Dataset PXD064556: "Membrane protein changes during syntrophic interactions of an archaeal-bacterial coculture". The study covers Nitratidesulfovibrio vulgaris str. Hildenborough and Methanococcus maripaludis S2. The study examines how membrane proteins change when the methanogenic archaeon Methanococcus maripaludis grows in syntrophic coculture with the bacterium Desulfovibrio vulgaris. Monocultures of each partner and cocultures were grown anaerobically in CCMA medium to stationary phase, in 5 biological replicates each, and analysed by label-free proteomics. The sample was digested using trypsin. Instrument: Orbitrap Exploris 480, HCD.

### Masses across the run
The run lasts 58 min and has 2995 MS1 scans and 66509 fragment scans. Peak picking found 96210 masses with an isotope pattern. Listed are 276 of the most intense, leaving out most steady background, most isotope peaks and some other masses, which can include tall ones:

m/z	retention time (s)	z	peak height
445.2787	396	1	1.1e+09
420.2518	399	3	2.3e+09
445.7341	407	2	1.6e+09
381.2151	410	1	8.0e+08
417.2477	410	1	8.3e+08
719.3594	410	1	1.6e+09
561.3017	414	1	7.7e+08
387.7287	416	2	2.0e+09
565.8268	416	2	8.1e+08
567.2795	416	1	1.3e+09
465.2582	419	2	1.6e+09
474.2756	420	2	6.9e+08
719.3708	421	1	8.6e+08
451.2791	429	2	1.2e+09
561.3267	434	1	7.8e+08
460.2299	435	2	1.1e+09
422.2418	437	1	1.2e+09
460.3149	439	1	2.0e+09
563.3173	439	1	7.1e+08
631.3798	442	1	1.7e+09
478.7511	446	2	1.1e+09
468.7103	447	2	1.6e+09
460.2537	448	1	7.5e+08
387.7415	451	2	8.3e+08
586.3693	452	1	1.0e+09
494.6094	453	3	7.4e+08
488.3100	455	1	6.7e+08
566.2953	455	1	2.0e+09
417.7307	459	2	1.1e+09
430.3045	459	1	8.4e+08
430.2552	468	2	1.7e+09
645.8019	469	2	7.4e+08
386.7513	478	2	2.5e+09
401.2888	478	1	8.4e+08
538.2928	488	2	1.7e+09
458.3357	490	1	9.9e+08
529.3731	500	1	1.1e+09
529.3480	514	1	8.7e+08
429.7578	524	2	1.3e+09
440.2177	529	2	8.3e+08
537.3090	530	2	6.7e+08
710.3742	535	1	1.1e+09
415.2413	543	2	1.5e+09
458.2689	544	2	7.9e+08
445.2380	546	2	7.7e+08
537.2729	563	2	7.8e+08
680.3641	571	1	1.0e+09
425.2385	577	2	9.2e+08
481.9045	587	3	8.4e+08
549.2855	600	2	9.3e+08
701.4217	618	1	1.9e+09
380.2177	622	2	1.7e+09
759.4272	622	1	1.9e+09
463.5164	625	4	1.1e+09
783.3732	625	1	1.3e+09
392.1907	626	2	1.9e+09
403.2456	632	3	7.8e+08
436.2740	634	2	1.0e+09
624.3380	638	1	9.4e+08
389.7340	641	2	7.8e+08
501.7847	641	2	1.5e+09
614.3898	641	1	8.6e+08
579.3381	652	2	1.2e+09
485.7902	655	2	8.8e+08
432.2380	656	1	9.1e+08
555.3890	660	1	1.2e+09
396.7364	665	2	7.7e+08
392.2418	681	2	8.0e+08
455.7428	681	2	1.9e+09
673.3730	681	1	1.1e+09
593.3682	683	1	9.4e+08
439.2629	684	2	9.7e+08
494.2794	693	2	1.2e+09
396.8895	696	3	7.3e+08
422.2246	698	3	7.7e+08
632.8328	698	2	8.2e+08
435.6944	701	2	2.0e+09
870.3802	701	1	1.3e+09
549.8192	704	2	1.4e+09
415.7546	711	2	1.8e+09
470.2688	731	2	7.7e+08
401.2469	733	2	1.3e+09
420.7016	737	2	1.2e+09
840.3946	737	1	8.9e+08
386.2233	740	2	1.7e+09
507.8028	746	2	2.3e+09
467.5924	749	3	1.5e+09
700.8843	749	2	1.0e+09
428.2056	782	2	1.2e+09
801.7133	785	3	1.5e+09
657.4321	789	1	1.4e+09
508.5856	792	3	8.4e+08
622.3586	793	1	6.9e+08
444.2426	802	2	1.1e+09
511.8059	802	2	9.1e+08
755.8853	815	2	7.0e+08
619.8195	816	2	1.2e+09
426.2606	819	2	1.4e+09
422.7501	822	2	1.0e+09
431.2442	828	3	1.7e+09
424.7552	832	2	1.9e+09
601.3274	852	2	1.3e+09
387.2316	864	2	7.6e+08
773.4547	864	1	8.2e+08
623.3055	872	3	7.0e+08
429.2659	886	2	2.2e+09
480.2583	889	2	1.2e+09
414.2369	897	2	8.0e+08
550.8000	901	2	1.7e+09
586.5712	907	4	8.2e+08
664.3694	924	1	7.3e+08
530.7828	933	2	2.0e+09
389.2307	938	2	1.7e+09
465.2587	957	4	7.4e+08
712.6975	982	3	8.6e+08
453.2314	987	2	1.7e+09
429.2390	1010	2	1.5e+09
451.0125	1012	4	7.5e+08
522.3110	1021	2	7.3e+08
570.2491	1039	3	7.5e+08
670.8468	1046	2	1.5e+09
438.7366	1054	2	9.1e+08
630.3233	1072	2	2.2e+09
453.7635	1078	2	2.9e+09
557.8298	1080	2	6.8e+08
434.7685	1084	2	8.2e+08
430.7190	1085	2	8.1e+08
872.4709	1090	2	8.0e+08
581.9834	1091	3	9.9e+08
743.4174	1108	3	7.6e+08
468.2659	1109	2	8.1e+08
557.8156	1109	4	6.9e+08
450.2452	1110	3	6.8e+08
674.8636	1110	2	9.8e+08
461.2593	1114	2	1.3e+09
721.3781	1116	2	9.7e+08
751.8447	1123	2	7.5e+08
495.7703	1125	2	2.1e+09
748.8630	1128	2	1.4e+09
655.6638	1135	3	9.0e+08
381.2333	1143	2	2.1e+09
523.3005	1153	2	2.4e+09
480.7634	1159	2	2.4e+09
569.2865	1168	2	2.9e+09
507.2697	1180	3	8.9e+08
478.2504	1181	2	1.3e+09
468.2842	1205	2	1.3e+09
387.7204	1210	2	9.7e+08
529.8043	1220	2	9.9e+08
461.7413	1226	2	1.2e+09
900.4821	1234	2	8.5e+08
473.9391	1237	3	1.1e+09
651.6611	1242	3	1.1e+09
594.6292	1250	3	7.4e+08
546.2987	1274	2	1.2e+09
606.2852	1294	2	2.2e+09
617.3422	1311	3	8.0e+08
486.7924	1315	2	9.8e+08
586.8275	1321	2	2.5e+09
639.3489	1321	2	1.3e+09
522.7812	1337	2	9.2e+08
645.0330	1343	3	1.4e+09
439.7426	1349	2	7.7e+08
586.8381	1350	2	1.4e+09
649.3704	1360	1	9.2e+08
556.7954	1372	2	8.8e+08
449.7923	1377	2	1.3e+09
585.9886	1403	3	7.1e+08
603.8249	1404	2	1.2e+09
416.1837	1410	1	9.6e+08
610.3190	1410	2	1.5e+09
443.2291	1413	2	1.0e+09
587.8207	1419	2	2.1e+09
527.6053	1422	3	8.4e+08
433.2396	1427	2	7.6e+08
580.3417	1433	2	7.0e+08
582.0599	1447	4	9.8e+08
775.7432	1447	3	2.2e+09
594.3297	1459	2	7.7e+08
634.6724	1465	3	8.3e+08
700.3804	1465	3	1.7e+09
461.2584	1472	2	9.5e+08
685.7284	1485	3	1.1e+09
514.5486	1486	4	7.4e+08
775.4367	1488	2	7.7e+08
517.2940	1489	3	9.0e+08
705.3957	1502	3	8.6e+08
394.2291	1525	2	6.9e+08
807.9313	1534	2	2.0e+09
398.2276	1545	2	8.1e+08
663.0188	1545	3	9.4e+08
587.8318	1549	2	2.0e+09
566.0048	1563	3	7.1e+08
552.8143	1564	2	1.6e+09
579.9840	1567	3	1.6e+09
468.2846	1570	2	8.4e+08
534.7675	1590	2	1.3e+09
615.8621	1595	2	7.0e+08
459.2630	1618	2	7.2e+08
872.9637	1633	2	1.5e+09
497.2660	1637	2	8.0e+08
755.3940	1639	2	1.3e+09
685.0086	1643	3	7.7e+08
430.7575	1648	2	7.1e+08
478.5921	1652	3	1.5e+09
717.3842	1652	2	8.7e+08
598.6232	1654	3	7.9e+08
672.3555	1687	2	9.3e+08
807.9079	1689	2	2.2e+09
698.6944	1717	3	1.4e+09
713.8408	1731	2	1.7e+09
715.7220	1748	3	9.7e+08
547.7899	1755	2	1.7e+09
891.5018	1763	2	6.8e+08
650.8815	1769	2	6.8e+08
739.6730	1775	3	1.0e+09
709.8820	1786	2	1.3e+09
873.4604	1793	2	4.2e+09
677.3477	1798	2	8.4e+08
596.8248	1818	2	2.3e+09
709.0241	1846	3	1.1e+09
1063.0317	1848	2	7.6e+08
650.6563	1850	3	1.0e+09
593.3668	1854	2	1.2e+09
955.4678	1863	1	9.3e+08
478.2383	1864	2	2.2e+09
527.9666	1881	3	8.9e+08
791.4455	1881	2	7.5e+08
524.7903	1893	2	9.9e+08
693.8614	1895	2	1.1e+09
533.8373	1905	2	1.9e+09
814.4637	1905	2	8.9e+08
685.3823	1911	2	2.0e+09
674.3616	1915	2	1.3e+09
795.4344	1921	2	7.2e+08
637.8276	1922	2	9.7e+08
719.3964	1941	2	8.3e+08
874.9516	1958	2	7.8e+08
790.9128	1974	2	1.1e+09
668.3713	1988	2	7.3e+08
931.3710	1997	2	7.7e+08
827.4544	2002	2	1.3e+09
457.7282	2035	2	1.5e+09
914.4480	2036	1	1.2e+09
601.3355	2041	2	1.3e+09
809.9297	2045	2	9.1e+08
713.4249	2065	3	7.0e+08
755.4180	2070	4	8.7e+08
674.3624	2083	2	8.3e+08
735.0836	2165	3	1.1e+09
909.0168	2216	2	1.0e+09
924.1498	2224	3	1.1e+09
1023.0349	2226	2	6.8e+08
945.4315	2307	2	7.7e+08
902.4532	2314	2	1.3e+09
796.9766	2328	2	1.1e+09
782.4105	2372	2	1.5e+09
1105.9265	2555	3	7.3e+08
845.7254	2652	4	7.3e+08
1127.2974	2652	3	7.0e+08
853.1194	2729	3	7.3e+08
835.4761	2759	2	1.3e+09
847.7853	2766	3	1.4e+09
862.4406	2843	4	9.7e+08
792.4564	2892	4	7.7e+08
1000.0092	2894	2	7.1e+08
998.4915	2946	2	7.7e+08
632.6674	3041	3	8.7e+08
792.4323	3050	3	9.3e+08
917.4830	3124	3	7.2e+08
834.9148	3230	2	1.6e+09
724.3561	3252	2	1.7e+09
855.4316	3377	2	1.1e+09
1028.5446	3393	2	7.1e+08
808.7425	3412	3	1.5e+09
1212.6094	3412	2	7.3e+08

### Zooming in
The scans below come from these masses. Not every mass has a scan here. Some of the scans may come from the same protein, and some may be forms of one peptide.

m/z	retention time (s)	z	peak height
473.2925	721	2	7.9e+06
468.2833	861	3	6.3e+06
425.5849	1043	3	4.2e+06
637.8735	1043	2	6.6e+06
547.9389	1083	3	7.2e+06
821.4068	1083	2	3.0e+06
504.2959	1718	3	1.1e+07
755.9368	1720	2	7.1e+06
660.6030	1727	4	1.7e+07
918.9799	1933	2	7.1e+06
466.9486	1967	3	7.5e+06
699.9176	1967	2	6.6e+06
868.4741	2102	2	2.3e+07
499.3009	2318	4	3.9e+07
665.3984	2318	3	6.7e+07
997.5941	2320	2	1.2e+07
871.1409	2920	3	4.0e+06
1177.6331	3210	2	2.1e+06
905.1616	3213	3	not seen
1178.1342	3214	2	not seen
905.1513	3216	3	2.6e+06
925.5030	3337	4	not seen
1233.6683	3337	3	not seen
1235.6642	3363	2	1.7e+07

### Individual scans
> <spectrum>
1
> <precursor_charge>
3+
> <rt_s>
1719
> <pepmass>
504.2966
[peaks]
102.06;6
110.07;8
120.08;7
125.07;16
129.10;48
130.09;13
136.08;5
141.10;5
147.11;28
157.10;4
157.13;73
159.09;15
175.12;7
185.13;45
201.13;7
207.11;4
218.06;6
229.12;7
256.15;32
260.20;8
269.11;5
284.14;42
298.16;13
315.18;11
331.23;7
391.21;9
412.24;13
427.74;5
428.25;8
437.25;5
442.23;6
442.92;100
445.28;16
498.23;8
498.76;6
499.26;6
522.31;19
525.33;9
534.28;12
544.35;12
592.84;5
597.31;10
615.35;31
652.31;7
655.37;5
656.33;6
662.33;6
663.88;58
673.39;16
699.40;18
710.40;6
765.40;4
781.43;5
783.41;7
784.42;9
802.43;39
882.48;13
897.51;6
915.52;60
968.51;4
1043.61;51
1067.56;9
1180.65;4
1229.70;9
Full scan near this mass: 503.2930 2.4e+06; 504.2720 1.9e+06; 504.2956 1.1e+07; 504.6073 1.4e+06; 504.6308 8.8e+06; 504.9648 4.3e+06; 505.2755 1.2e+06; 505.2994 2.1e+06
Top hit: IAPWKIEEVNALK 0.99
Source protein: Large ribosomal subunit protein uL10 (rpl10, Q6M0L1, Methanococcus maripaludis)
Assigned peaks: 102.06: imm. E | 129.10: y1-H2O | 130.09: y1-NH3 | 147.11: y1 | 157.13: a2 | 159.09: imm. W | 185.13: b2 | 201.13: int(EV-CO) | 229.12: int(EV) | 256.15: int(PW-CO) | 260.20: y2 | 284.14: int(PW) | 315.18: int(WK) | 331.23: y3 | 412.24: int(PWK) | 428.25: y4-NH3 | 442.92: y11^3+ | 445.28: y4 | 522.31: y9^2+ | 544.35: y5 | 615.35: y10^2+ | 663.88: y11^2+ | 673.39: y6 | 699.40: y12^2+ | 783.41: int(PWKIEE) | 784.42: y7-H2O | 802.43: y7 | 897.51: y8-H2O | 915.52: y8 | 1043.61: y9 | 1180.65: b10 | 1229.70: y10

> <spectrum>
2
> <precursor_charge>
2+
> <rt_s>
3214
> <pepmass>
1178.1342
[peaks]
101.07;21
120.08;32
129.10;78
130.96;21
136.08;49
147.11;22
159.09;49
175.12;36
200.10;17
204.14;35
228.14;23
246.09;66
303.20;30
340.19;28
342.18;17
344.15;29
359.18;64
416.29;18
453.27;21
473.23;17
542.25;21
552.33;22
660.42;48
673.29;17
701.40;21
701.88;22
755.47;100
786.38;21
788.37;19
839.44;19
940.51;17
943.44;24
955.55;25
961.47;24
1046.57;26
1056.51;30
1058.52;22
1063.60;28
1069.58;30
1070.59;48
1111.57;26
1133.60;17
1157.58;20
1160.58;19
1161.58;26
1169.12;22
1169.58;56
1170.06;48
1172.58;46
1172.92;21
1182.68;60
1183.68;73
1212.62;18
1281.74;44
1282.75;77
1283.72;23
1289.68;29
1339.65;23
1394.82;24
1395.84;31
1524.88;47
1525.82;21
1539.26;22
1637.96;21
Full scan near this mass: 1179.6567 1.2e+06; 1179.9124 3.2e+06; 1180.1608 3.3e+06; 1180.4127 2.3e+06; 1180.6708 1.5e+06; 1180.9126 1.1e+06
Top hit: MNLMNNLEIVLNAEPIEIVGK with an M+1 precursor 0.65; or MNLMNNLEIVLN[Deamidated]AEPIEIVGK 0.35
Either deamidation, or the instrument picked a heavier isotope.
Source protein: Thioredoxin reductase (trxB, Q6LYN1, Methanococcus maripaludis)
Assigned peaks for the leading candidate: 129.10: y1-H2O | 147.11: y1 | 204.14: y2 | 246.09: b2 | 303.20: y3 | 359.18: b3 | 416.29: y4 | 755.47: y7 | 955.55: y9 | 1046.57: y19-NH3^2+ | 1169.12: precursor-NH3^2+ | 1172.58: b10 | 1182.68: y11 | 1183.68: y11 isotope | 1281.74: y12 | 1282.75: y12 isotope | 1394.82: y13 | 1395.84: y13 isotope

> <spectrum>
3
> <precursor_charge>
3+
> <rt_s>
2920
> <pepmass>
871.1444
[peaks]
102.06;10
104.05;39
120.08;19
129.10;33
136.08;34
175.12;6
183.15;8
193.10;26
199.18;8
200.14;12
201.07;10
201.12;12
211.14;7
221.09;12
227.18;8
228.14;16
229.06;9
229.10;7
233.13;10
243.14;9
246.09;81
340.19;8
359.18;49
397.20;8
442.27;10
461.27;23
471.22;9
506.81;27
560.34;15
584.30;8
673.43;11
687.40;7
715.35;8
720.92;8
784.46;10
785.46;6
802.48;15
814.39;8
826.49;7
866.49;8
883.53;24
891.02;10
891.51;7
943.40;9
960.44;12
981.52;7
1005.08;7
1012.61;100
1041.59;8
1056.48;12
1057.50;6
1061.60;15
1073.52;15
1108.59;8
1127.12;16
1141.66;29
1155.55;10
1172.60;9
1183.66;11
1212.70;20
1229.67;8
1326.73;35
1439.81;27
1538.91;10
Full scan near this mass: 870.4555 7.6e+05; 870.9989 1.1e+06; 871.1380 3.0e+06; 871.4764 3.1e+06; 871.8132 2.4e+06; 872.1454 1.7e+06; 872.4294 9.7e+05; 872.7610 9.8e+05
Top hit: MNLMNNLEIVLNAEPIEIVGKEK 0.90
Source protein: Thioredoxin reductase (trxB, Q6LYN1, Methanococcus maripaludis)
Assigned peaks: 102.06: imm. E | 104.05: imm. M | 129.10: y1-H2O | 183.15: int(PI-CO) | 200.14: int(NL-CO) | 211.14: int(PI) | 228.14: int(NL) | 229.06: b2-NH3 | 229.10: int(NN) | 243.14: int(LE) | 246.09: b2 | 340.19: int(EPI) | 359.18: b3 | 461.27: y4 | 471.22: int(NNLE) | 506.81: y9^2+ | 560.34: y5 | 673.43: y6 | 784.46: y7-H2O | 785.46: y7-NH3 | 802.48: y7 | 826.49: y15^2+ | 891.02: y16^2+ | 943.40: b8-NH3 | 960.44: b8 | 1012.61: y9 | 1056.48: b9-NH3 | 1061.60: y19^2+ | 1073.52: b9 | 1127.12: y20^2+ | 1141.66: y10 | 1155.55: b10-NH3 | 1172.60: b10 | 1183.66: y21^2+ | 1212.70: y11 | 1326.73: y12 | 1439.81: y13 | 1538.91: y14

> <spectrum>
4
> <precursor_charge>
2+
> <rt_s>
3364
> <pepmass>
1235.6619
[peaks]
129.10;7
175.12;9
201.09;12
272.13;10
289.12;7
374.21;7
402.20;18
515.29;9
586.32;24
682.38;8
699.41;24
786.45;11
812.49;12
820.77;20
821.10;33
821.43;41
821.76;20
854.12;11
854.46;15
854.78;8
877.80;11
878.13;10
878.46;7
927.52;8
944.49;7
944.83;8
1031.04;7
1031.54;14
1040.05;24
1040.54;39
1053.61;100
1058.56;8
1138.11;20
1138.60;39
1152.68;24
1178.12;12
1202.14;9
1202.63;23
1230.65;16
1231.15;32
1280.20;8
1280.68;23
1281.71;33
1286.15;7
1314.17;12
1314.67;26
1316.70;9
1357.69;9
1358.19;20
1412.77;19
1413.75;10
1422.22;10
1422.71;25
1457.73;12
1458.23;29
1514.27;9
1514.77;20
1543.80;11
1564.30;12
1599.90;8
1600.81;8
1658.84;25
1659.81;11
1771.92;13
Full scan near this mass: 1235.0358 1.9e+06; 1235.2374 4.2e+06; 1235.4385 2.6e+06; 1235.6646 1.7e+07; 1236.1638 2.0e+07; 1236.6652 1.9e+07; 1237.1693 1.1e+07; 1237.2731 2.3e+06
Top hit: SSNIIALIDMMEVPAVQLQEIR 0.99
Source protein: Large ribosomal subunit protein uL10 (rpl10, Q6M0L1, Methanococcus maripaludis)
Assigned peaks: 175.12: y1 | 289.12: b3 | 374.21: a4 | 402.20: b4 | 515.29: b5 | 586.32: b6 | 682.38: b7-NH3 | 699.41: b7 | 786.45: y6 | 812.49: b8 | 927.52: b9 | 1040.54: b10-H2O | 1053.61: y9 | 1058.56: b10 | 1152.68: y10 | 1281.71: y11 | 1412.77: y12 | 1514.77: b14 | 1543.80: y13 | 1658.84: y14 | 1771.92: y15

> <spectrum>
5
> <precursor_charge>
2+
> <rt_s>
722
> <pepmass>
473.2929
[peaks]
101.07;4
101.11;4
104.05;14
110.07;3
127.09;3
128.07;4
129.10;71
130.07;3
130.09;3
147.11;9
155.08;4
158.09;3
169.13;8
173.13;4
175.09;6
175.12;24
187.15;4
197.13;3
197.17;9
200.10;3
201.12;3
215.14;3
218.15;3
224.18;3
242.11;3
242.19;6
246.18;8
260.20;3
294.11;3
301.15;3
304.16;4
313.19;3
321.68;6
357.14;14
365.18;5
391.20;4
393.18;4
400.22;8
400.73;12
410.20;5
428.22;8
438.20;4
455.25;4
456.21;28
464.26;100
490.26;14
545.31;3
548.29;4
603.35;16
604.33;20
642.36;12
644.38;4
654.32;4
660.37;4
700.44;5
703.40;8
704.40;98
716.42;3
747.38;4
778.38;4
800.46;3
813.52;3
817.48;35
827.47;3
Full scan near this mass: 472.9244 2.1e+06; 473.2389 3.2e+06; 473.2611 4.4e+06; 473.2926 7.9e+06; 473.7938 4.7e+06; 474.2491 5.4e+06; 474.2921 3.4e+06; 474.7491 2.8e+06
Top hit: KITIVTDR 0.99
Source protein: Thioredoxin reductase (trxB, Q6LYN1, Methanococcus maripaludis)
Assigned peaks: 101.11: a1 | 158.09: y1-NH3 | 175.12: y1 | 224.18: b2-H2O | 242.19: b2 | 391.20: y3 | 400.73: y7-NH3^2+ | 490.26: y4 | 603.35: y5 | 704.40: y6 | 800.46: y7-NH3 | 817.48: y7

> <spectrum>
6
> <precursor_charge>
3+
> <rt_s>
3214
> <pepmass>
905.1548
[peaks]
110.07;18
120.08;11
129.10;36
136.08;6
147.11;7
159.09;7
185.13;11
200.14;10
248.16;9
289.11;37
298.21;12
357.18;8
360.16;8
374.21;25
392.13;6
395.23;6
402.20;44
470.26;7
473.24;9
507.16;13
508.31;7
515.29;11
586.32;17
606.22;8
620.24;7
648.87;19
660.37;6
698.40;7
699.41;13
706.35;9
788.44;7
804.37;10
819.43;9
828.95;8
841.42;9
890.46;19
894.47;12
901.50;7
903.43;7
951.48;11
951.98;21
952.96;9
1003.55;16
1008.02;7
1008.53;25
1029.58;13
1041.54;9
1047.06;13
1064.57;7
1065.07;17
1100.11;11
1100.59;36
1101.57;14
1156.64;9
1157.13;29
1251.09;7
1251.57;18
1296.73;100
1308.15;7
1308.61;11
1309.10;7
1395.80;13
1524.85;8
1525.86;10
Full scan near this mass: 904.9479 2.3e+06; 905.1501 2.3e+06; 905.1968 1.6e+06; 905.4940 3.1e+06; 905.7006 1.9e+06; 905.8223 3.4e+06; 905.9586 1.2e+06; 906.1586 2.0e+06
Against scan 4, this peptide measures about 243.13 Da heavier. Shared peaks include scan 4's b3, b4, b5, b6 and b7. Moved by the same mass: scan 4's y6 to 1029.58 (y8 here), y9 to 1296.73 (y11 here), y10 to 1395.80 (y12 here), y11 to 1524.85 (y13 here).
Top hit: SSNIIALIDMMEVPAVQLQEIRDK 0.99
Source protein: Large ribosomal subunit protein uL10 (rpl10, Q6M0L1, Methanococcus maripaludis)
Assigned peaks: 129.10: y1-H2O | 147.11: y1 | 289.11: b3 | 298.21: int(IIA) | 360.16: int(IDM) | 374.21: a4 | 392.13: int(MME) | 402.20: b4 | 507.16: int(DMME) | 515.29: b5 | 586.32: b6 | 648.87: y11^2+ | 660.37: y5 | 698.40: y12^2+ | 699.41: b7 | 788.44: y6 | 819.43: y14-H2O^2+ | 901.50: y7 | 951.48: y16^2+ | 951.98: y16^2+ isotope | 1008.02: y17^2+ | 1029.58: y8 | 1041.54: b10-NH3 | 1064.57: y18^2+ | 1065.07: y18^2+ isotope | 1296.73: y11 | 1395.80: y12 | 1524.85: y13 | 1525.86: y13 isotope

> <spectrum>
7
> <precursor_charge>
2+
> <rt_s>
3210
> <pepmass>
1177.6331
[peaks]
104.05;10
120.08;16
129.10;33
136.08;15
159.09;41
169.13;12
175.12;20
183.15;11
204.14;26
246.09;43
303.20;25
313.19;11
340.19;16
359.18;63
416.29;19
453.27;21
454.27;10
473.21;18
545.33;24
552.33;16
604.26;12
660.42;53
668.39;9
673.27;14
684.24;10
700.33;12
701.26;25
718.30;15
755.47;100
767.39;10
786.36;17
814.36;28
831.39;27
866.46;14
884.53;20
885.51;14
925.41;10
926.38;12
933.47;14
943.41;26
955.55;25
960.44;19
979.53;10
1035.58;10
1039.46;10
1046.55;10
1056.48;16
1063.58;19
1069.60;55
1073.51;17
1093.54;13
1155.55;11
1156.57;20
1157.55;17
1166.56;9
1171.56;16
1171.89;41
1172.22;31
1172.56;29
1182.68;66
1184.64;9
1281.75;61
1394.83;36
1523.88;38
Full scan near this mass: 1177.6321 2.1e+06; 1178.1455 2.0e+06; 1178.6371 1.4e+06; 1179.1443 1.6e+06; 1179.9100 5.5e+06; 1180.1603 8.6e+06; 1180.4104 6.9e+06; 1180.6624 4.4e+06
Relative to scan 3, the neutral mass is about 257.16 Da lighter. Shared peaks include that scan's b2, b3, b8 and b9. Shifted by that mass: scan 3's y7 to 545.33 (y5 here), y11 to 955.55 (y9 here), y14 to 1281.75 (y12 here).
Top hit: MNLMNNLEIVLNAEPIEIVGK 0.99
Source protein: Thioredoxin reductase (trxB, Q6LYN1, Methanococcus maripaludis)
Assigned peaks: 104.05: imm. M | 129.10: y1-H2O | 204.14: y2 | 246.09: b2 | 303.20: y3 | 359.18: b3 | 416.29: y4 | 453.27: int(PIEI) | 545.33: y5 | 604.26: b5 | 718.30: b6 | 755.47: y7 | 814.36: b7-NH3 | 831.39: b7 | 943.41: b8-NH3 | 955.55: y9 | 960.44: b8 | 1069.60: y10 | 1073.51: b9 | 1155.55: b10-NH3 | 1182.68: y11 | 1281.75: y12 | 1394.83: y13 | 1523.88: y14

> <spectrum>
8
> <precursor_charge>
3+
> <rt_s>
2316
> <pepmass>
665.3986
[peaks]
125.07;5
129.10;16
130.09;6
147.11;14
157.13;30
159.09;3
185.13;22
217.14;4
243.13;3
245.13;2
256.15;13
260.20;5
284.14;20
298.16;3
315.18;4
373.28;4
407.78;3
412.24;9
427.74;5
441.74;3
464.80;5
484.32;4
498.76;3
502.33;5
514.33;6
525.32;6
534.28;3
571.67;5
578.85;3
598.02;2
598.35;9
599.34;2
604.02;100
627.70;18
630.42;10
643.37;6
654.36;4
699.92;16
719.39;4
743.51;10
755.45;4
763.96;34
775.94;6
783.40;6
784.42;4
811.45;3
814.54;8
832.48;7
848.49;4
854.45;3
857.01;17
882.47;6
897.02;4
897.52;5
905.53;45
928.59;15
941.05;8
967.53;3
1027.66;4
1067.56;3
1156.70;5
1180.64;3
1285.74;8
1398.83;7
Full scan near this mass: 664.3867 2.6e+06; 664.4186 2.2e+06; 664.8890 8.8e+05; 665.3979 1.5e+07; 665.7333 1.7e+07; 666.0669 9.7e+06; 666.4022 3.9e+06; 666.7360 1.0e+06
Relative to scan 1, this peptide measures about 483.31 Da heavier. Shared peaks include scan 1's b2, b10, y1 and y2. Shifted by that mass: scan 1's y3 to 814.54 (y7 here), y4 to 928.59 (y8 here), y5 to 1027.66 (y9 here), y6 to 1156.70 (y10 here), y7 to 1285.74 (y11 here).
Top hit: IAPWKIEEVNALKELLK 0.99
Source protein: Large ribosomal subunit protein uL10 (rpl10, Q6M0L1, Methanococcus maripaludis)
Assigned peaks: 129.10: y1-H2O | 130.09: y1-NH3 | 147.11: y1 | 157.13: a2 | 159.09: imm. W | 185.13: b2 | 243.13: int(IE) | 256.15: int(PW-CO) | 260.20: y2 | 284.14: int(PW) | 315.18: int(WK) | 373.28: y3 | 407.78: y7^2+ | 412.24: int(PWK) | 464.80: y8^2+ | 484.32: y4-H2O | 502.33: y4 | 514.33: y9^2+ | 525.32: int(PWKI) | 571.67: y14^3+ | 578.85: y10^2+ | 604.02: y15^3+ | 627.70: y16^3+ | 630.42: y5 | 643.37: y11^2+ | 654.36: int(PWKIE) | 699.92: y12^2+ | 743.51: y6 | 755.45: y13-NH3^2+ | 763.96: y13^2+ | 783.40: int(PWKIEE) | 811.45: b14^2+ | 814.54: y7 | 848.49: y14-NH3^2+ | 857.01: y14^2+ | 897.02: y15-NH3^2+ | 897.52: y15-NH3^2+ isotope | 905.53: y15^2+ | 928.59: y8 | 941.05: y16^2+ | 967.53: b8 | 1027.66: y9 | 1156.70: y10 | 1180.64: b10 | 1285.74: y11 | 1398.83: y12

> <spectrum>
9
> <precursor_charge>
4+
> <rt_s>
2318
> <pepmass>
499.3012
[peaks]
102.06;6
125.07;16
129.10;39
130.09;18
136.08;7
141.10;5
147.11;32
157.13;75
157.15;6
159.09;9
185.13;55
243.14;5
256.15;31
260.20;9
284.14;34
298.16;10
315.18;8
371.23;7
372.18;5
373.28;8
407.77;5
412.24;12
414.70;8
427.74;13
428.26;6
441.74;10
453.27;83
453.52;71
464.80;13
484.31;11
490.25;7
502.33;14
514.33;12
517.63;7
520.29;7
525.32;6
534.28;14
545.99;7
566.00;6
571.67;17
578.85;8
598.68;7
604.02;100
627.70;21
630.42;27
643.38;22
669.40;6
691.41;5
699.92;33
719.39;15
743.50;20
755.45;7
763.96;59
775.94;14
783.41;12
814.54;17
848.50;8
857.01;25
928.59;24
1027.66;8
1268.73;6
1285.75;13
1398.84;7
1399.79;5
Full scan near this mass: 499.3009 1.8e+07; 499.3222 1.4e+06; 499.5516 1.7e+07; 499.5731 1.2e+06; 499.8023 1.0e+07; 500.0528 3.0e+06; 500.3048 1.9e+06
The same neutral mass as scan 8, in a different charge state and at about the same time. The peaks in common include that scan's y11^2+, y12, y12^2+, y13^2+, y14^2+, y14^3+, y15^3+ and y16^3+.
Top hit: IAPWKIEEVNALKELLK 0.99
Source protein: Large ribosomal subunit protein uL10 (rpl10, Q6M0L1, Methanococcus maripaludis)
Assigned peaks: 102.06: imm. E | 129.10: y1-H2O | 130.09: y1-NH3 | 147.11: y1 | 157.13: a2 | 159.09: imm. W | 185.13: b2 | 243.14: int(IE) | 256.15: int(PW-CO) | 260.20: y2 | 284.14: int(PW) | 315.18: int(WK) | 371.23: int(KIE) | 372.18: int(IEE) | 373.28: y3 | 407.77: y7^2+ | 412.24: int(PWK) | 453.27: y15^4+ | 453.52: y15^4+ isotope | 464.80: y8^2+ | 484.31: y4-H2O | 502.33: y4 | 514.33: y9^2+ | 525.32: int(PWKI) | 571.67: y14^3+ | 578.85: y10^2+ | 604.02: y15^3+ | 627.70: y16^3+ | 630.42: y5 | 643.38: y11^2+ | 691.41: y12-NH3^2+ | 699.92: y12^2+ | 743.50: y6 | 755.45: y13-NH3^2+ | 763.96: y13^2+ | 783.41: int(PWKIEE) | 814.54: y7 | 848.50: y14-NH3^2+ | 857.01: y14^2+ | 928.59: y8 | 1027.66: y9 | 1268.73: y11-NH3 | 1285.75: y11 | 1398.84: y12

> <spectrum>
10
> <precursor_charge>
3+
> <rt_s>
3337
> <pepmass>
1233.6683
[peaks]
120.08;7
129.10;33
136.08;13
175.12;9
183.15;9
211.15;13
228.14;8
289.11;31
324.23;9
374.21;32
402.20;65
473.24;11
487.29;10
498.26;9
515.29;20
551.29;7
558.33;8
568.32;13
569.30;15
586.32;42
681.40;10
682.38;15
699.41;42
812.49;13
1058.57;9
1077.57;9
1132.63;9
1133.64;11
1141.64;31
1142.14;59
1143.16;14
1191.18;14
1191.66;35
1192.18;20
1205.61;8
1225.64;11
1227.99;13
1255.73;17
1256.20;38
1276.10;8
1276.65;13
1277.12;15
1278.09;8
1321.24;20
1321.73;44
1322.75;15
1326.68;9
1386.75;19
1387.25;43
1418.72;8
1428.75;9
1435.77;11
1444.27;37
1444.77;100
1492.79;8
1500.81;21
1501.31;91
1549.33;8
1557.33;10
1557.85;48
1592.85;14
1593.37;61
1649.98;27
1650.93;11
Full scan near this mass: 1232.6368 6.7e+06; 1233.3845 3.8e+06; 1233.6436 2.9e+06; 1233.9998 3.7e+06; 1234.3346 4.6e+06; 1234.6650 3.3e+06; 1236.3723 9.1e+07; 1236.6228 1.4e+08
Against scan 6, this peptide measures about 985.54 Da heavier. Shared peaks include that scan's b3, b4, b5, b6 and b7. Shifted by that mass, divided by the ion's charge: that scan's y1 to 1132.63 (y9 here), y11^2+ to 1141.64 (y19^2+ here), y12^2+ to 1191.18 (y20^2+ here), y16^2+ to 1444.27 (y24^2+ here), y17^2+ to 1500.81 (y25^2+ here).
Top hit: SSNIIALIDMMEVPAVQLQEIRDKIRDQMTLK 0.90
Source protein: Large ribosomal subunit protein uL10 (rpl10, Q6M0L1, Methanococcus maripaludis)
Assigned peaks: 129.10: y1-H2O | 289.11: b3 | 374.21: a4 | 402.20: b4 | 487.29: a5 | 498.26: b5-NH3 | 515.29: b5 | 558.33: y9-NH3^2+ | 568.32: b6-H2O | 569.30: b6-NH3 | 586.32: b6 | 681.40: b7-H2O | 682.38: b7-NH3 | 699.41: b7 | 812.49: b8 | 1058.57: b10 | 1132.63: y9 | 1133.64: y9 isotope | 1141.64: y19^2+ | 1142.14: y19^2+ isotope | 1191.18: y20^2+ | 1227.99: precursor-NH3^3+ | 1321.24: y22^2+ | 1386.75: y23^2+ | 1387.25: y23^2+ isotope | 1435.77: y24-NH3^2+ | 1444.27: y24^2+ | 1444.77: y24^2+ isotope | 1500.81: y25^2+ | 1557.33: y26^2+ | 1592.85: y27^2+

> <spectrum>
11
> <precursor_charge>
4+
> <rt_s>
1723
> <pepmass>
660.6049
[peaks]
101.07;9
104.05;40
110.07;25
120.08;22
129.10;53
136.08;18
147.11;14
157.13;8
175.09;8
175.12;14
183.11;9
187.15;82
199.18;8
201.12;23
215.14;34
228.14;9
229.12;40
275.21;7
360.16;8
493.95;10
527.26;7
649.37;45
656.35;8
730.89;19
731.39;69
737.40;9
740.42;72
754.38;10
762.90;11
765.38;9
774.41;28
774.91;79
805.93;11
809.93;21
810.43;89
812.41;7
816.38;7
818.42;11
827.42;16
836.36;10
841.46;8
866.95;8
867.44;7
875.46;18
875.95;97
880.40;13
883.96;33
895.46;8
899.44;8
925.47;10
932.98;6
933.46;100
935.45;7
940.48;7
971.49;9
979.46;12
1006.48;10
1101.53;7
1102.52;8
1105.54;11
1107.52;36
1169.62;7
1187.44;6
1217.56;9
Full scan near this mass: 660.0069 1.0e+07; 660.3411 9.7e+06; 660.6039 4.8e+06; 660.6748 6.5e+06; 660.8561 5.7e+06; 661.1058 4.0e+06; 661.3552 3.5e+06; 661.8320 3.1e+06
Top hit: HFELPIIHEEVEKIDTSSKPYK 0.90
Source protein: Thioredoxin reductase (trxB, Q6LYN1, Methanococcus maripaludis)
Assigned peaks: 110.07: imm. H | 120.08: imm. F | 129.10: y1-H2O | 136.08: imm. Y | 147.11: y1 | 527.26: b4 | 656.35: precursor-NH3^4+ | 737.40: b6 | 810.43: y7 | 818.42: y14-NH3^2+ | 895.46: y15^2+ | 925.47: y8 | 1169.62: y20-NH3^2+

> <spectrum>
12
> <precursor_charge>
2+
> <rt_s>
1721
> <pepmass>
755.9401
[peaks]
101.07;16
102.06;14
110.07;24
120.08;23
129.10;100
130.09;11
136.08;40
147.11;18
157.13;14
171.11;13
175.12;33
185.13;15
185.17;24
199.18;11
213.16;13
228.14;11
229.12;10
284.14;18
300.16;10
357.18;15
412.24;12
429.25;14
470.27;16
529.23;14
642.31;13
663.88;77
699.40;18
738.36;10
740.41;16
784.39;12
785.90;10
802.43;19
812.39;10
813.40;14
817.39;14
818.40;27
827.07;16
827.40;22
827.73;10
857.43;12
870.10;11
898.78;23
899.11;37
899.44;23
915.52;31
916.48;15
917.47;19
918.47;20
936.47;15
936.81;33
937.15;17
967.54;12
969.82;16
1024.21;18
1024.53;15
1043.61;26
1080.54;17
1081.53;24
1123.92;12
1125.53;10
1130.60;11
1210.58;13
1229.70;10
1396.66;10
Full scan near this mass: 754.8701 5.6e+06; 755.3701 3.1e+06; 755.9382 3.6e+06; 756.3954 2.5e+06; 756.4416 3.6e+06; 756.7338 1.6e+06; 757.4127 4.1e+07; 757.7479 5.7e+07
The same neutral mass as scan 1, in a different charge state and at about the same time. The peaks in common include scan 1's b2, y1, y7, y8, y9, y10, y11^2+ and y12^2+.
Top hit: IAPWKIEEVNALK 0.99
Source protein: Large ribosomal subunit protein uL10 (rpl10, Q6M0L1, Methanococcus maripaludis)
Assigned peaks: 102.06: imm. E | 129.10: y1-H2O | 130.09: y1-NH3 | 147.11: y1 | 157.13: a2 | 185.13: b2 | 412.24: int(PWK) | 663.88: y11^2+ | 699.40: y12^2+ | 802.43: y7 | 915.52: y8 | 967.54: b8 | 1043.61: y9 | 1229.70: y10

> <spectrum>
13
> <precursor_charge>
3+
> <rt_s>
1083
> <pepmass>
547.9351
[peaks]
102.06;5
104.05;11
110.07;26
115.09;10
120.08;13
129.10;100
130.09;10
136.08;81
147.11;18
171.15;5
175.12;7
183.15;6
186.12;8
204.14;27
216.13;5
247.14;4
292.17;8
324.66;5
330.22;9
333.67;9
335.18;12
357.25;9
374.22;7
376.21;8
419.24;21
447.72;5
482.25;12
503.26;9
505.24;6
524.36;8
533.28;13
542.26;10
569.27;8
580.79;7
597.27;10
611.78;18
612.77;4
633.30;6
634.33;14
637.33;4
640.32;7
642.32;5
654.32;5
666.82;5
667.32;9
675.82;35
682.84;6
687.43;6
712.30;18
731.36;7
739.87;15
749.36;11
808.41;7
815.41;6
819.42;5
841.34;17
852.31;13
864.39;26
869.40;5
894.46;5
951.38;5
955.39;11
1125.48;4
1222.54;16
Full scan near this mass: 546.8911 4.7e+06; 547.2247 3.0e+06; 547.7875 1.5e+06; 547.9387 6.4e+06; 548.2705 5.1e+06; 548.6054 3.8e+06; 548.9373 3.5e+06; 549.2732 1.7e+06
Top hit: YKKPGLNEDDFMGK 0.90
Source protein: Thioredoxin reductase (trxB, Q6LYN1, Methanococcus maripaludis)
Assigned peaks: 102.06: imm. E | 104.05: imm. M | 120.08: imm. F | 129.10: y1-H2O | 130.09: y1-NH3 | 136.08: imm. Y | 147.11: y1 | 186.12: y2-H2O | 204.14: y2 | 292.17: b2 | 335.18: y3 | 482.25: y4 | 542.26: precursor-NH3^3+ | 580.79: b10^2+ | 597.27: y5 | 611.78: y11^2+ | 654.32: b11^2+ | 666.82: y12-H2O^2+ | 667.32: y12-NH3^2+ | 675.82: y12^2+ | 687.43: b6 | 712.30: y6 | 731.36: y13-NH3^2+ | 739.87: y13^2+ | 841.34: y7 | 955.39: y8 | 1222.54: y11

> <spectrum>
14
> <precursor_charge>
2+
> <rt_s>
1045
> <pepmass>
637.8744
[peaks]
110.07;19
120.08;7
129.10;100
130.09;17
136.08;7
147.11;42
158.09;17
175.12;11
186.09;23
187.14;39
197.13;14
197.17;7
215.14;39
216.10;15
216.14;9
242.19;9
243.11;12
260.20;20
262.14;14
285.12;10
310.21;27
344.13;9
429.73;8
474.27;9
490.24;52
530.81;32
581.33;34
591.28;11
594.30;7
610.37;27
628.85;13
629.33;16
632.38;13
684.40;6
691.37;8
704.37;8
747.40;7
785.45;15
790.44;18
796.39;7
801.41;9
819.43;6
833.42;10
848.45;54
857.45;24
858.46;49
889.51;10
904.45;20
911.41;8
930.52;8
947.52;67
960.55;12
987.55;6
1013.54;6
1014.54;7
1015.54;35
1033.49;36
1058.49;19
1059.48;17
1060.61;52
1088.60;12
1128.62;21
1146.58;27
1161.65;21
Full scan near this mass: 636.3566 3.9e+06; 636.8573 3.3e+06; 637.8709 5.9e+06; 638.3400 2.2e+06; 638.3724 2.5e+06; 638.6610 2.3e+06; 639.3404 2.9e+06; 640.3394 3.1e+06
Top hit: ITIVTDRSELK 0.99
Source protein: Thioredoxin reductase (trxB, Q6LYN1, Methanococcus maripaludis)
Assigned peaks: 129.10: y1-H2O | 130.09: y1-NH3 | 147.11: y1 | 187.14: a2 | 197.13: b2-H2O | 215.14: b2 | 242.19: y2-H2O | 260.20: y2 | 310.21: b3-H2O | 474.27: y8^2+ | 530.81: y9^2+ | 581.33: y10^2+ | 632.38: y5 | 747.40: y6 | 848.45: y7 | 947.52: y8 | 987.55: a9 | 1015.54: b9 | 1060.61: y9 | 1161.65: y10
Probable second peptide in the scan: NAGAAVVNISTEK (2+), giving 186.09: b2 | 243.11: b3 | 691.37: y6 | 790.44: y7 | 889.51: y8 | 1088.60: y11

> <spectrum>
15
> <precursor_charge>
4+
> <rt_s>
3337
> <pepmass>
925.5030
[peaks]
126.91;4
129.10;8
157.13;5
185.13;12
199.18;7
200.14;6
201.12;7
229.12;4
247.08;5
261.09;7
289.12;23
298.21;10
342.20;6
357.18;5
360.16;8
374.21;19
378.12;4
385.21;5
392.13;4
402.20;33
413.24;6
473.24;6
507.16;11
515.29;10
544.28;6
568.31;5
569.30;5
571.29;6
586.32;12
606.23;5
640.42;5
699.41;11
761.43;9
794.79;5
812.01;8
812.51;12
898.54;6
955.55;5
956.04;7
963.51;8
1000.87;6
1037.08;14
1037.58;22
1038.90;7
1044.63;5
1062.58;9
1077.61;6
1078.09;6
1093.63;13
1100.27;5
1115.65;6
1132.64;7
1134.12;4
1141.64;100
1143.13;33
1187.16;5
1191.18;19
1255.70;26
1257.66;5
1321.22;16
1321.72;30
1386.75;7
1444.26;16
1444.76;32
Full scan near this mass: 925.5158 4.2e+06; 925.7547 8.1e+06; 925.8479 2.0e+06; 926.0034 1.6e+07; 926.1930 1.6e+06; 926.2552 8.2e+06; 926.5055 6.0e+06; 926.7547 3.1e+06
Same neutral mass as scan 10, at another charge and at about the same time. Recurring here: that scan's b5, b6, b7, y19^2+, y20^2+, y22^2+, y23^2+ and y24^2+.
Top hit: SSNIIALIDMMEVPAVQLQEIRDKIRDQMTLK 0.90
Source protein: Large ribosomal subunit protein uL10 (rpl10, Q6M0L1, Methanococcus maripaludis)
Assigned peaks: 129.10: y1-H2O | 157.13: int(IA-CO) | 185.13: int(IA) | 201.12: int(ID-CO) | 229.12: int(ID) | 247.08: int(DM) | 261.09: int(ME) | 289.12: b3 | 298.21: int(IIA) | 342.20: int(LID) | 360.16: int(IDM) | 374.21: a4 | 378.12: int(DMM) | 392.13: int(MME) | 402.20: b4 | 413.24: int(ALID) | 507.16: int(DMME) | 515.29: b5 | 568.31: b6-H2O | 569.30: b6-NH3 | 586.32: b6 | 699.41: b7 | 761.43: y19^3+ | 1000.87: y25^3+ | 1141.64: y19^2+ | 1191.18: y20^2+ | 1255.70: y21^2+ | 1321.22: y22^2+ | 1321.72: y22^2+ isotope | 1386.75: y23^2+ | 1444.26: y24^2+ | 1444.76: y24^2+ isotope

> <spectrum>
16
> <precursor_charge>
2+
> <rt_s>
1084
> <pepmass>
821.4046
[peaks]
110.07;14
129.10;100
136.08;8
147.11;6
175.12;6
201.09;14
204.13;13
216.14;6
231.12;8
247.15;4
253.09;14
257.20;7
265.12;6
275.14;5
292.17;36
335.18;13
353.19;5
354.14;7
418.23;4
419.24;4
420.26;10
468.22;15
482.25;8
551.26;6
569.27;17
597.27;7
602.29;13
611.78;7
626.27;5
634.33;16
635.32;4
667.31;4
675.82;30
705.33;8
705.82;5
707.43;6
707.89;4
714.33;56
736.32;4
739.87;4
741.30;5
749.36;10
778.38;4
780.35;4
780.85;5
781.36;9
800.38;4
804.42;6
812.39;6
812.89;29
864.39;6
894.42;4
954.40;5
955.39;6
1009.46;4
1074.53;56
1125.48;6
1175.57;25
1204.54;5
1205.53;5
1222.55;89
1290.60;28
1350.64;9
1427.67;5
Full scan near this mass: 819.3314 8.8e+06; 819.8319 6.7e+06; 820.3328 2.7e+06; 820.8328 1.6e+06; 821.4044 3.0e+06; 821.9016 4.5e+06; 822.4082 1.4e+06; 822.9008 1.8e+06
Same neutral mass as scan 13, in a different charge state and at about the same time. Shared peaks include scan 13's y2, y4, y5, y8, y11, y11^2+, y12^2+ and y13^2+.
Top hit: YKKPGLNEDDFMGK 0.99
Source protein: Thioredoxin reductase (trxB, Q6LYN1, Methanococcus maripaludis)
Assigned peaks: 129.10: y1-H2O | 136.08: imm. Y | 147.11: y1 | 204.13: y2 | 275.14: b2-NH3 | 292.17: b2 | 420.26: b3 | 482.25: y4 | 597.27: y5 | 611.78: y11^2+ | 667.31: y12-NH3^2+ | 675.82: y12^2+ | 739.87: y13^2+ | 812.39: precursor-H2O^2+ | 812.89: precursor-NH3^2+ | 955.39: y8 | 1125.48: y10 | 1204.54: y11-H2O | 1205.53: y11-NH3 | 1222.55: y11 | 1290.60: b11-NH3 | 1350.64: y12

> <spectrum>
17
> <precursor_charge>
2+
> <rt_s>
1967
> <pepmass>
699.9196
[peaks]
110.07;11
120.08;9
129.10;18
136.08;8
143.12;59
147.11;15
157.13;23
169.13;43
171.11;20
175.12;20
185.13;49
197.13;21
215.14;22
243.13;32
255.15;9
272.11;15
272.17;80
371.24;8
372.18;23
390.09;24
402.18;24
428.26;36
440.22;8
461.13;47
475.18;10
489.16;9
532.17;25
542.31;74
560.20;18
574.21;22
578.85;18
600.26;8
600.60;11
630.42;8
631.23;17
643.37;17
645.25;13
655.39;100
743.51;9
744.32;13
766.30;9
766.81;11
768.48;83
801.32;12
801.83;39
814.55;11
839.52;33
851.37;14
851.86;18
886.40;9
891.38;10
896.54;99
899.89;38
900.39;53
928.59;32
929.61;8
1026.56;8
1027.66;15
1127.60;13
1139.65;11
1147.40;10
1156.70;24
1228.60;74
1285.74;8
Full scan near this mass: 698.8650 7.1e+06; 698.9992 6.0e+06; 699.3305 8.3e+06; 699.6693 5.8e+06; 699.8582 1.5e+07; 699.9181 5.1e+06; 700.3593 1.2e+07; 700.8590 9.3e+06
Relative to scan 8, the neutral mass is about 595.35 Da lighter. The peaks in common include that scan's y6, y7, y8, y9, y10, y10^2+, y11 and y11^2+. Moved by the same mass: scan 8's b8 to 372.18 (b3 here).
Top hit: IEEVNALKELLK 0.99
Source protein: Large ribosomal subunit protein uL10 (rpl10, Q6M0L1, Methanococcus maripaludis)
Assigned peaks: 129.10: y1-H2O | 147.11: y1 | 215.14: a2 | 243.13: b2 | 372.18: b3 | 578.85: y10^2+ | 630.42: y5 | 643.37: y11^2+ | 743.51: y6 | 814.55: y7 | 928.59: y8 | 1026.56: b9 | 1027.66: y9 | 1139.65: b10 | 1156.70: y10 | 1285.74: y11

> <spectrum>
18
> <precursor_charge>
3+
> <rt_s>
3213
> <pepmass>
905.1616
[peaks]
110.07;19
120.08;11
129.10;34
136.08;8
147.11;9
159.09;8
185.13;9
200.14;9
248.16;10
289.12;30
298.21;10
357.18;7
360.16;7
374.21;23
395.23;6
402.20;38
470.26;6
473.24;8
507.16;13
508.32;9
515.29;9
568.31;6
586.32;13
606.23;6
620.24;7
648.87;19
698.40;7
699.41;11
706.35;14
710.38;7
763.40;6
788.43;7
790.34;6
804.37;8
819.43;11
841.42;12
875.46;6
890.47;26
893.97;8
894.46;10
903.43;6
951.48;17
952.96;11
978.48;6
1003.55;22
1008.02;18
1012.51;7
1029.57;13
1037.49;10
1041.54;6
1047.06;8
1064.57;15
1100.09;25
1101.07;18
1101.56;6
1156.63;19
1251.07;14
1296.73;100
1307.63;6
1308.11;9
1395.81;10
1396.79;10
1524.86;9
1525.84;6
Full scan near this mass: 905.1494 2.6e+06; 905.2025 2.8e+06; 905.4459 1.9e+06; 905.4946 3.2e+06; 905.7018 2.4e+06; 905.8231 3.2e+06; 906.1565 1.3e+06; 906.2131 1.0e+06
The same precursor as scan 6 and at about the same time. Recurring here: scan 6's y11, y11^2+, y12, y12^2+, y13, y16^2+, y17^2+ and y18^2+.
Top hit: SSNIIALIDMMEVPAVQLQEIRDK 0.90
Source protein: Large ribosomal subunit protein uL10 (rpl10, Q6M0L1, Methanococcus maripaludis)
Assigned peaks: 129.10: y1-H2O | 147.11: y1 | 185.13: int(IA) | 289.12: b3 | 298.21: int(IIA) | 360.16: int(IDM) | 374.21: a4 | 402.20: b4 | 507.16: int(DMME) | 515.29: b5 | 568.31: b6-H2O | 586.32: b6 | 648.87: y11^2+ | 698.40: y12^2+ | 699.41: b7 | 788.43: y6 | 819.43: y14-H2O^2+ | 893.97: y15^2+ | 951.48: y16^2+ | 1008.02: y17^2+ | 1029.57: y8 | 1041.54: b10-NH3 | 1064.57: y18^2+ | 1100.09: y19^2+ | 1156.63: y20^2+ | 1296.73: y11 | 1395.81: y12 | 1524.86: y13

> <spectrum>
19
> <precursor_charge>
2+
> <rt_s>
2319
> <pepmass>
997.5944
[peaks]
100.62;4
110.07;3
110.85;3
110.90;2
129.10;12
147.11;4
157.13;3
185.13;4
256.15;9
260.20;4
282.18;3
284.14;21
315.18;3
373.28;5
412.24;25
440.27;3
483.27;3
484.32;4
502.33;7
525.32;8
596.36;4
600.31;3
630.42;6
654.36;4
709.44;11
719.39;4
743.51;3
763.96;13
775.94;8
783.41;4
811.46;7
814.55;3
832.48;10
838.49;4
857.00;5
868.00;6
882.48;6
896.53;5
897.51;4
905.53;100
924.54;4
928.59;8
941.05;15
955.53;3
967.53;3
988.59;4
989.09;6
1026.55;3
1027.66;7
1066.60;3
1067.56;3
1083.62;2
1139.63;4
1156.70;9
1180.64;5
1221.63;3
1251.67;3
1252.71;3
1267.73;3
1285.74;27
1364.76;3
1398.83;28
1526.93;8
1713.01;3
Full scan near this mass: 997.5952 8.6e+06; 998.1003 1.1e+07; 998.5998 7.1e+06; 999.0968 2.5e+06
The same neutral mass as scan 8, at another charge and at about the same time. Recurring here: that scan's y9, y10, y11, y12, y13^2+, y14^2+, y15^2+ and y16^2+.
Top hit: IAPWKIEEVNALKELLK 0.99
Source protein: Large ribosomal subunit protein uL10 (rpl10, Q6M0L1, Methanococcus maripaludis)
Assigned peaks: 129.10: y1-H2O | 147.11: y1 | 157.13: a2 | 185.13: b2 | 256.15: int(PW-CO) | 260.20: y2 | 282.18: b3 | 284.14: int(PW) | 315.18: int(WK) | 373.28: y3 | 412.24: int(PWK) | 483.27: int(APWK) | 484.32: y4-H2O | 502.33: y4 | 525.32: int(PWKI) | 596.36: b5 | 630.42: y5 | 654.36: int(PWKIE) | 709.44: b6 | 743.51: y6 | 763.96: y13^2+ | 783.41: int(PWKIEE) | 811.46: b14^2+ | 814.55: y7 | 838.49: b7 | 857.00: y14^2+ | 868.00: b15^2+ | 896.53: y15-H2O^2+ | 905.53: y15^2+ | 924.54: b16^2+ | 928.59: y8 | 941.05: y16^2+ | 967.53: b8 | 988.59: precursor-H2O^2+ | 989.09: precursor-H2O^2+ isotope | 1027.66: y9 | 1066.60: b9 | 1156.70: y10 | 1180.64: b10 | 1251.67: b11 | 1267.73: y11-H2O | 1285.74: y11 | 1364.76: b12 | 1398.83: y12 | 1526.93: y13 | 1713.01: y14

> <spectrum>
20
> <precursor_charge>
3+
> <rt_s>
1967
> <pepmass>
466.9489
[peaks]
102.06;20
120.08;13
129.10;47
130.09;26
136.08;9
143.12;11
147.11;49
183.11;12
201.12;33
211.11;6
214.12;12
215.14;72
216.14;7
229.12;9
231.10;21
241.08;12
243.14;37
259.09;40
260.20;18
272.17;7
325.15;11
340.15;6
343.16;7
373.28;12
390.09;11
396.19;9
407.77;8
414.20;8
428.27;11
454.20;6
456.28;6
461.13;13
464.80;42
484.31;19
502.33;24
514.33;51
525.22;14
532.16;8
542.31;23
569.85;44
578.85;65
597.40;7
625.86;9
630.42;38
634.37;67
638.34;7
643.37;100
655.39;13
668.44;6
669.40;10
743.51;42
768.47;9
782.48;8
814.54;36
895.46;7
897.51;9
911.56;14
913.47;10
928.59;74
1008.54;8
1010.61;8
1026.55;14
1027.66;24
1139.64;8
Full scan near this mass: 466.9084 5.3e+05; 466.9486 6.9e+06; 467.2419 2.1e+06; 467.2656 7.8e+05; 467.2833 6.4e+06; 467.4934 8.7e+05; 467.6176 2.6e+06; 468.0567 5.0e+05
Same neutral mass as scan 17, in a different charge state and at about the same time. Shared peaks include that scan's y1, y5, y6, y7, y8, y9, y10^2+ and y11^2+.
Top hit: IEEVNALKELLK 0.99
Source protein: Large ribosomal subunit protein uL10 (rpl10, Q6M0L1, Methanococcus maripaludis)
Assigned peaks: 102.06: imm. E | 129.10: y1-H2O | 130.09: y1-NH3 | 147.11: y1 | 201.12: int(EV-CO) | 211.11: int(EV-H2O) | 214.12: int(VN) | 215.14: a2 | 229.12: int(EV) | 231.10: int(EE-CO) | 241.08: int(EE-H2O) | 243.14: b2 | 259.09: int(EE) | 260.20: y2 | 325.15: int(EVN-H2O) | 343.16: int(EVN) | 373.28: y3 | 407.77: y7^2+ | 414.20: int(EVNA) | 456.28: y8-NH3^2+ | 464.80: y8^2+ | 484.31: y4-H2O | 502.33: y4 | 514.33: y9^2+ | 569.85: y10-H2O^2+ | 578.85: y10^2+ | 630.42: y5 | 634.37: y11-H2O^2+ | 643.37: y11^2+ | 743.51: y6 | 814.54: y7 | 897.51: b8 | 911.56: y8-NH3 | 928.59: y8 | 1008.54: b9-H2O | 1026.55: b9 | 1027.66: y9 | 1139.64: b10

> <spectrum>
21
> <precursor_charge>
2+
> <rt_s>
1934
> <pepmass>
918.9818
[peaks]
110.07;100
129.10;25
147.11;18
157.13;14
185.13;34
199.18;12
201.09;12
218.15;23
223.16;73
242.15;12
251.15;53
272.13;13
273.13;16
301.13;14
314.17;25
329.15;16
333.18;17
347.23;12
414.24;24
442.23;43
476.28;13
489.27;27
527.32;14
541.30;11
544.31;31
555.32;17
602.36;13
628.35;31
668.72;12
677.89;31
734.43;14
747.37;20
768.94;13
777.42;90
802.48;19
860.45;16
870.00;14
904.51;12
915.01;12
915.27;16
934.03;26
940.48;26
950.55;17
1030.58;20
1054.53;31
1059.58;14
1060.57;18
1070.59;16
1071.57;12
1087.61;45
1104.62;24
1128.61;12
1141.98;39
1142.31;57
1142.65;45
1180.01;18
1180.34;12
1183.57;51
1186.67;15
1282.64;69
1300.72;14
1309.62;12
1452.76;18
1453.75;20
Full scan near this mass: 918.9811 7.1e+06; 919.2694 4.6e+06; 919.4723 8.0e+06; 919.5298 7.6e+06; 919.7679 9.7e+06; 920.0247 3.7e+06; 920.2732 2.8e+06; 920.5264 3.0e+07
Top hit: IAEAGIVENYPGFESIK 0.99
Source protein: Thioredoxin reductase (trxB, Q6LYN1, Methanococcus maripaludis)
Assigned peaks: 129.10: y1-H2O | 147.11: y1 | 157.13: a2 | 185.13: b2 | 242.15: int(AGI) | 272.13: int(AEA) | 314.17: b3 | 329.15: int(AEAG) | 347.23: y3 | 414.24: a5 | 442.23: b5 | 476.28: y4 | 527.32: a6 | 555.32: b6 | 777.42: y7 | 940.48: y8 | 1054.53: y9 | 1183.57: y10 | 1282.64: y11 | 1452.76: y13
Probable second peptide in the scan: HIITTRVEHPAVLSLAQHLEKNGVEVSLLGVDAK (4+), giving 218.15: y2 | 251.15: b2 | 333.18: y3 | 489.27: y5 | 950.55: b8 | 1030.58: y10 | 1087.61: b9 | 1186.67: y12 | 1300.72: y13

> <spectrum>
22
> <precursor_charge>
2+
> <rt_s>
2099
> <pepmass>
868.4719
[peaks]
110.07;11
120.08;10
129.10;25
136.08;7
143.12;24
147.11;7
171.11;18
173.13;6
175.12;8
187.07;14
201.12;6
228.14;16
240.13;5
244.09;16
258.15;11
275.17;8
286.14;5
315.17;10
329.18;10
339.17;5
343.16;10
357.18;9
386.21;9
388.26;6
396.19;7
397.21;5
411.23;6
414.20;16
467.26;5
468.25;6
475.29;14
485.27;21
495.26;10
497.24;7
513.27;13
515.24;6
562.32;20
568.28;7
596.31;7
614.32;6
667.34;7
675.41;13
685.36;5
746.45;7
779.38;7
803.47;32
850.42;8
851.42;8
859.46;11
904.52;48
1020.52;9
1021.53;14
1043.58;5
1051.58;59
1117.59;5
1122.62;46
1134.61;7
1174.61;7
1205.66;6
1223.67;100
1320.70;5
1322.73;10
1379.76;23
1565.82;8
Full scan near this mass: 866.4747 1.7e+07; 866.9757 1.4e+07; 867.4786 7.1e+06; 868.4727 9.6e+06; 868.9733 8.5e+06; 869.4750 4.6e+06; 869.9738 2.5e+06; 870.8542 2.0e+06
Top hit: AVGEGVTAFTGALSSIQK 0.99
Source protein: Thioredoxin reductase (trxB, Q6LYN1, Methanococcus maripaludis)
Assigned peaks: 120.08: imm. F | 129.10: y1-H2O | 143.12: a2 | 147.11: y1 | 171.11: b2 | 173.13: int(VT-CO) | 187.07: int(GE) | 201.12: int(VT) | 228.14: b3 | 244.09: int(GEG) | 258.15: y2-NH3 | 275.17: y2 | 286.14: int(VGE) | 329.18: a4 | 339.17: b4-H2O | 343.16: int(VGEG) | 357.18: b4 | 386.21: a5 | 388.26: y3 | 396.19: b5-H2O | 414.20: b5 | 475.29: y4 | 485.27: a6 | 495.26: b6-H2O | 513.27: b6 | 562.32: y5 | 596.31: b7-H2O | 614.32: b7 | 667.34: b8-H2O | 675.41: y6 | 685.36: b8 | 746.45: y7 | 803.47: y8 | 859.46: precursor-H2O^2+ | 904.52: y9 | 1051.58: y10 | 1122.62: y11 | 1174.61: b13 | 1205.66: y12-H2O | 1223.67: y12 | 1322.73: y13 | 1379.76: y14 | 1565.82: y16

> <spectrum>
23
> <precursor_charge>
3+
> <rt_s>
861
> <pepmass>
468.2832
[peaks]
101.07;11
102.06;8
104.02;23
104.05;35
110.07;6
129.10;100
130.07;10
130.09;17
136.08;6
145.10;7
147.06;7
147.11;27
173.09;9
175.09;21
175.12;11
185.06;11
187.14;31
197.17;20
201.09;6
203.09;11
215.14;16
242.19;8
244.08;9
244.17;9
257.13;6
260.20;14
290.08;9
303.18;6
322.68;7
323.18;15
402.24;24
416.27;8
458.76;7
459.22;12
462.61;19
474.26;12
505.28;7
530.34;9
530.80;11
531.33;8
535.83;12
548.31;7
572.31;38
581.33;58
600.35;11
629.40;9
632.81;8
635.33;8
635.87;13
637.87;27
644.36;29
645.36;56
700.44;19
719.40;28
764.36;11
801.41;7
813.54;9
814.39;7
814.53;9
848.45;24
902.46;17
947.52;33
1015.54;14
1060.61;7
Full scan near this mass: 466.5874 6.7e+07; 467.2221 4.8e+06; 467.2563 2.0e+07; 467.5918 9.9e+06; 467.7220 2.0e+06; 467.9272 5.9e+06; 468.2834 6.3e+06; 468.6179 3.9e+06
Against scan 14, the neutral mass is about 128.09 Da heavier. The peaks in common include that scan's y1, y2, y7, y8, y8^2+, y9, y9^2+ and y10^2+.
Top hit: KITIVTDRSELK 0.99
Source protein: Thioredoxin reductase (trxB, Q6LYN1, Methanococcus maripaludis)
Assigned peaks: 102.06: imm. E | 129.10: y1-H2O | 130.09: y1-NH3 | 147.11: y1 | 242.19: b2 | 260.20: y2 | 462.61: precursor-NH3^3+ | 474.26: y8^2+ | 530.80: y9^2+ | 581.33: y10^2+ | 637.87: y11^2+ | 848.45: y7 | 947.52: y8 | 1060.61: y9
Probable second peptide in the scan: MAEGAQLAVKPSAK (3+), giving 203.09: b2 | 402.24: y4 | 530.34: y5 | 629.40: y6 | 700.44: y7

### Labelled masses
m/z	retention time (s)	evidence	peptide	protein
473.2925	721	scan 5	KITIVTDR	trxB
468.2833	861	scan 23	KITIVTDRSELK	trxB
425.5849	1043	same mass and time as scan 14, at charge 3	ITIVTDRSELK	trxB
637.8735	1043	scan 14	ITIVTDRSELK	trxB
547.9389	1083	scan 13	YKKPGLNEDDFMGK	trxB
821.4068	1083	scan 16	YKKPGLNEDDFMGK	trxB
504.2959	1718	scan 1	IAPWKIEEVNALK	rpl10
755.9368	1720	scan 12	IAPWKIEEVNALK	rpl10
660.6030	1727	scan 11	HFELPIIHEEVEKIDTSSKPYK	trxB
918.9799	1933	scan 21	IAEAGIVENYPGFESIK	trxB
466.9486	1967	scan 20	IEEVNALKELLK	rpl10
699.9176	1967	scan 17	IEEVNALKELLK	rpl10
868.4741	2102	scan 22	AVGEGVTAFTGALSSIQK	trxB
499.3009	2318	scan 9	IAPWKIEEVNALKELLK	rpl10
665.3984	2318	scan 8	IAPWKIEEVNALKELLK	rpl10
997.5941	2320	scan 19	IAPWKIEEVNALKELLK	rpl10
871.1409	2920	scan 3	MNLMNNLEIVLNAEPIEIVGKEK	trxB
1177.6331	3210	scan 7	MNLMNNLEIVLNAEPIEIVGK	trxB
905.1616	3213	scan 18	SSNIIALIDMMEVPAVQLQEIRDK	rpl10
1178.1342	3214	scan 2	MNLMNNLEIVLNAEPIEIVGK with an M+1 precursor (uncertain)	trxB
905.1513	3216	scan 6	SSNIIALIDMMEVPAVQLQEIRDK	rpl10
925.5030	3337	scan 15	SSNIIALIDMMEVPAVQLQEIRDKIRDQMTLK	rpl10
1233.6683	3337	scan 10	SSNIIALIDMMEVPAVQLQEIRDKIRDQMTLK	rpl10
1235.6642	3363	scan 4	SSNIIALIDMMEVPAVQLQEIR	rpl10

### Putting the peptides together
- Scans 1, 4, 6, 8, 9, 10, 12, 15, 17, 18, 19 and 20: 6 peptides of Large ribosomal subunit protein uL10 (rpl10, Q6M0L1, Methanococcus maripaludis). These scans cover residues 10-58 of its 335 residues.
- Scans 2, 3, 5, 7, 11, 13, 14, 16, 21, 22 and 23: 9 peptides of Thioredoxin reductase (trxB, Q6LYN1, Methanococcus maripaludis). These scans cover residues 40-56, 70-91, 112-125, 165-176, 186-208 and 283-300 of its 300 residues.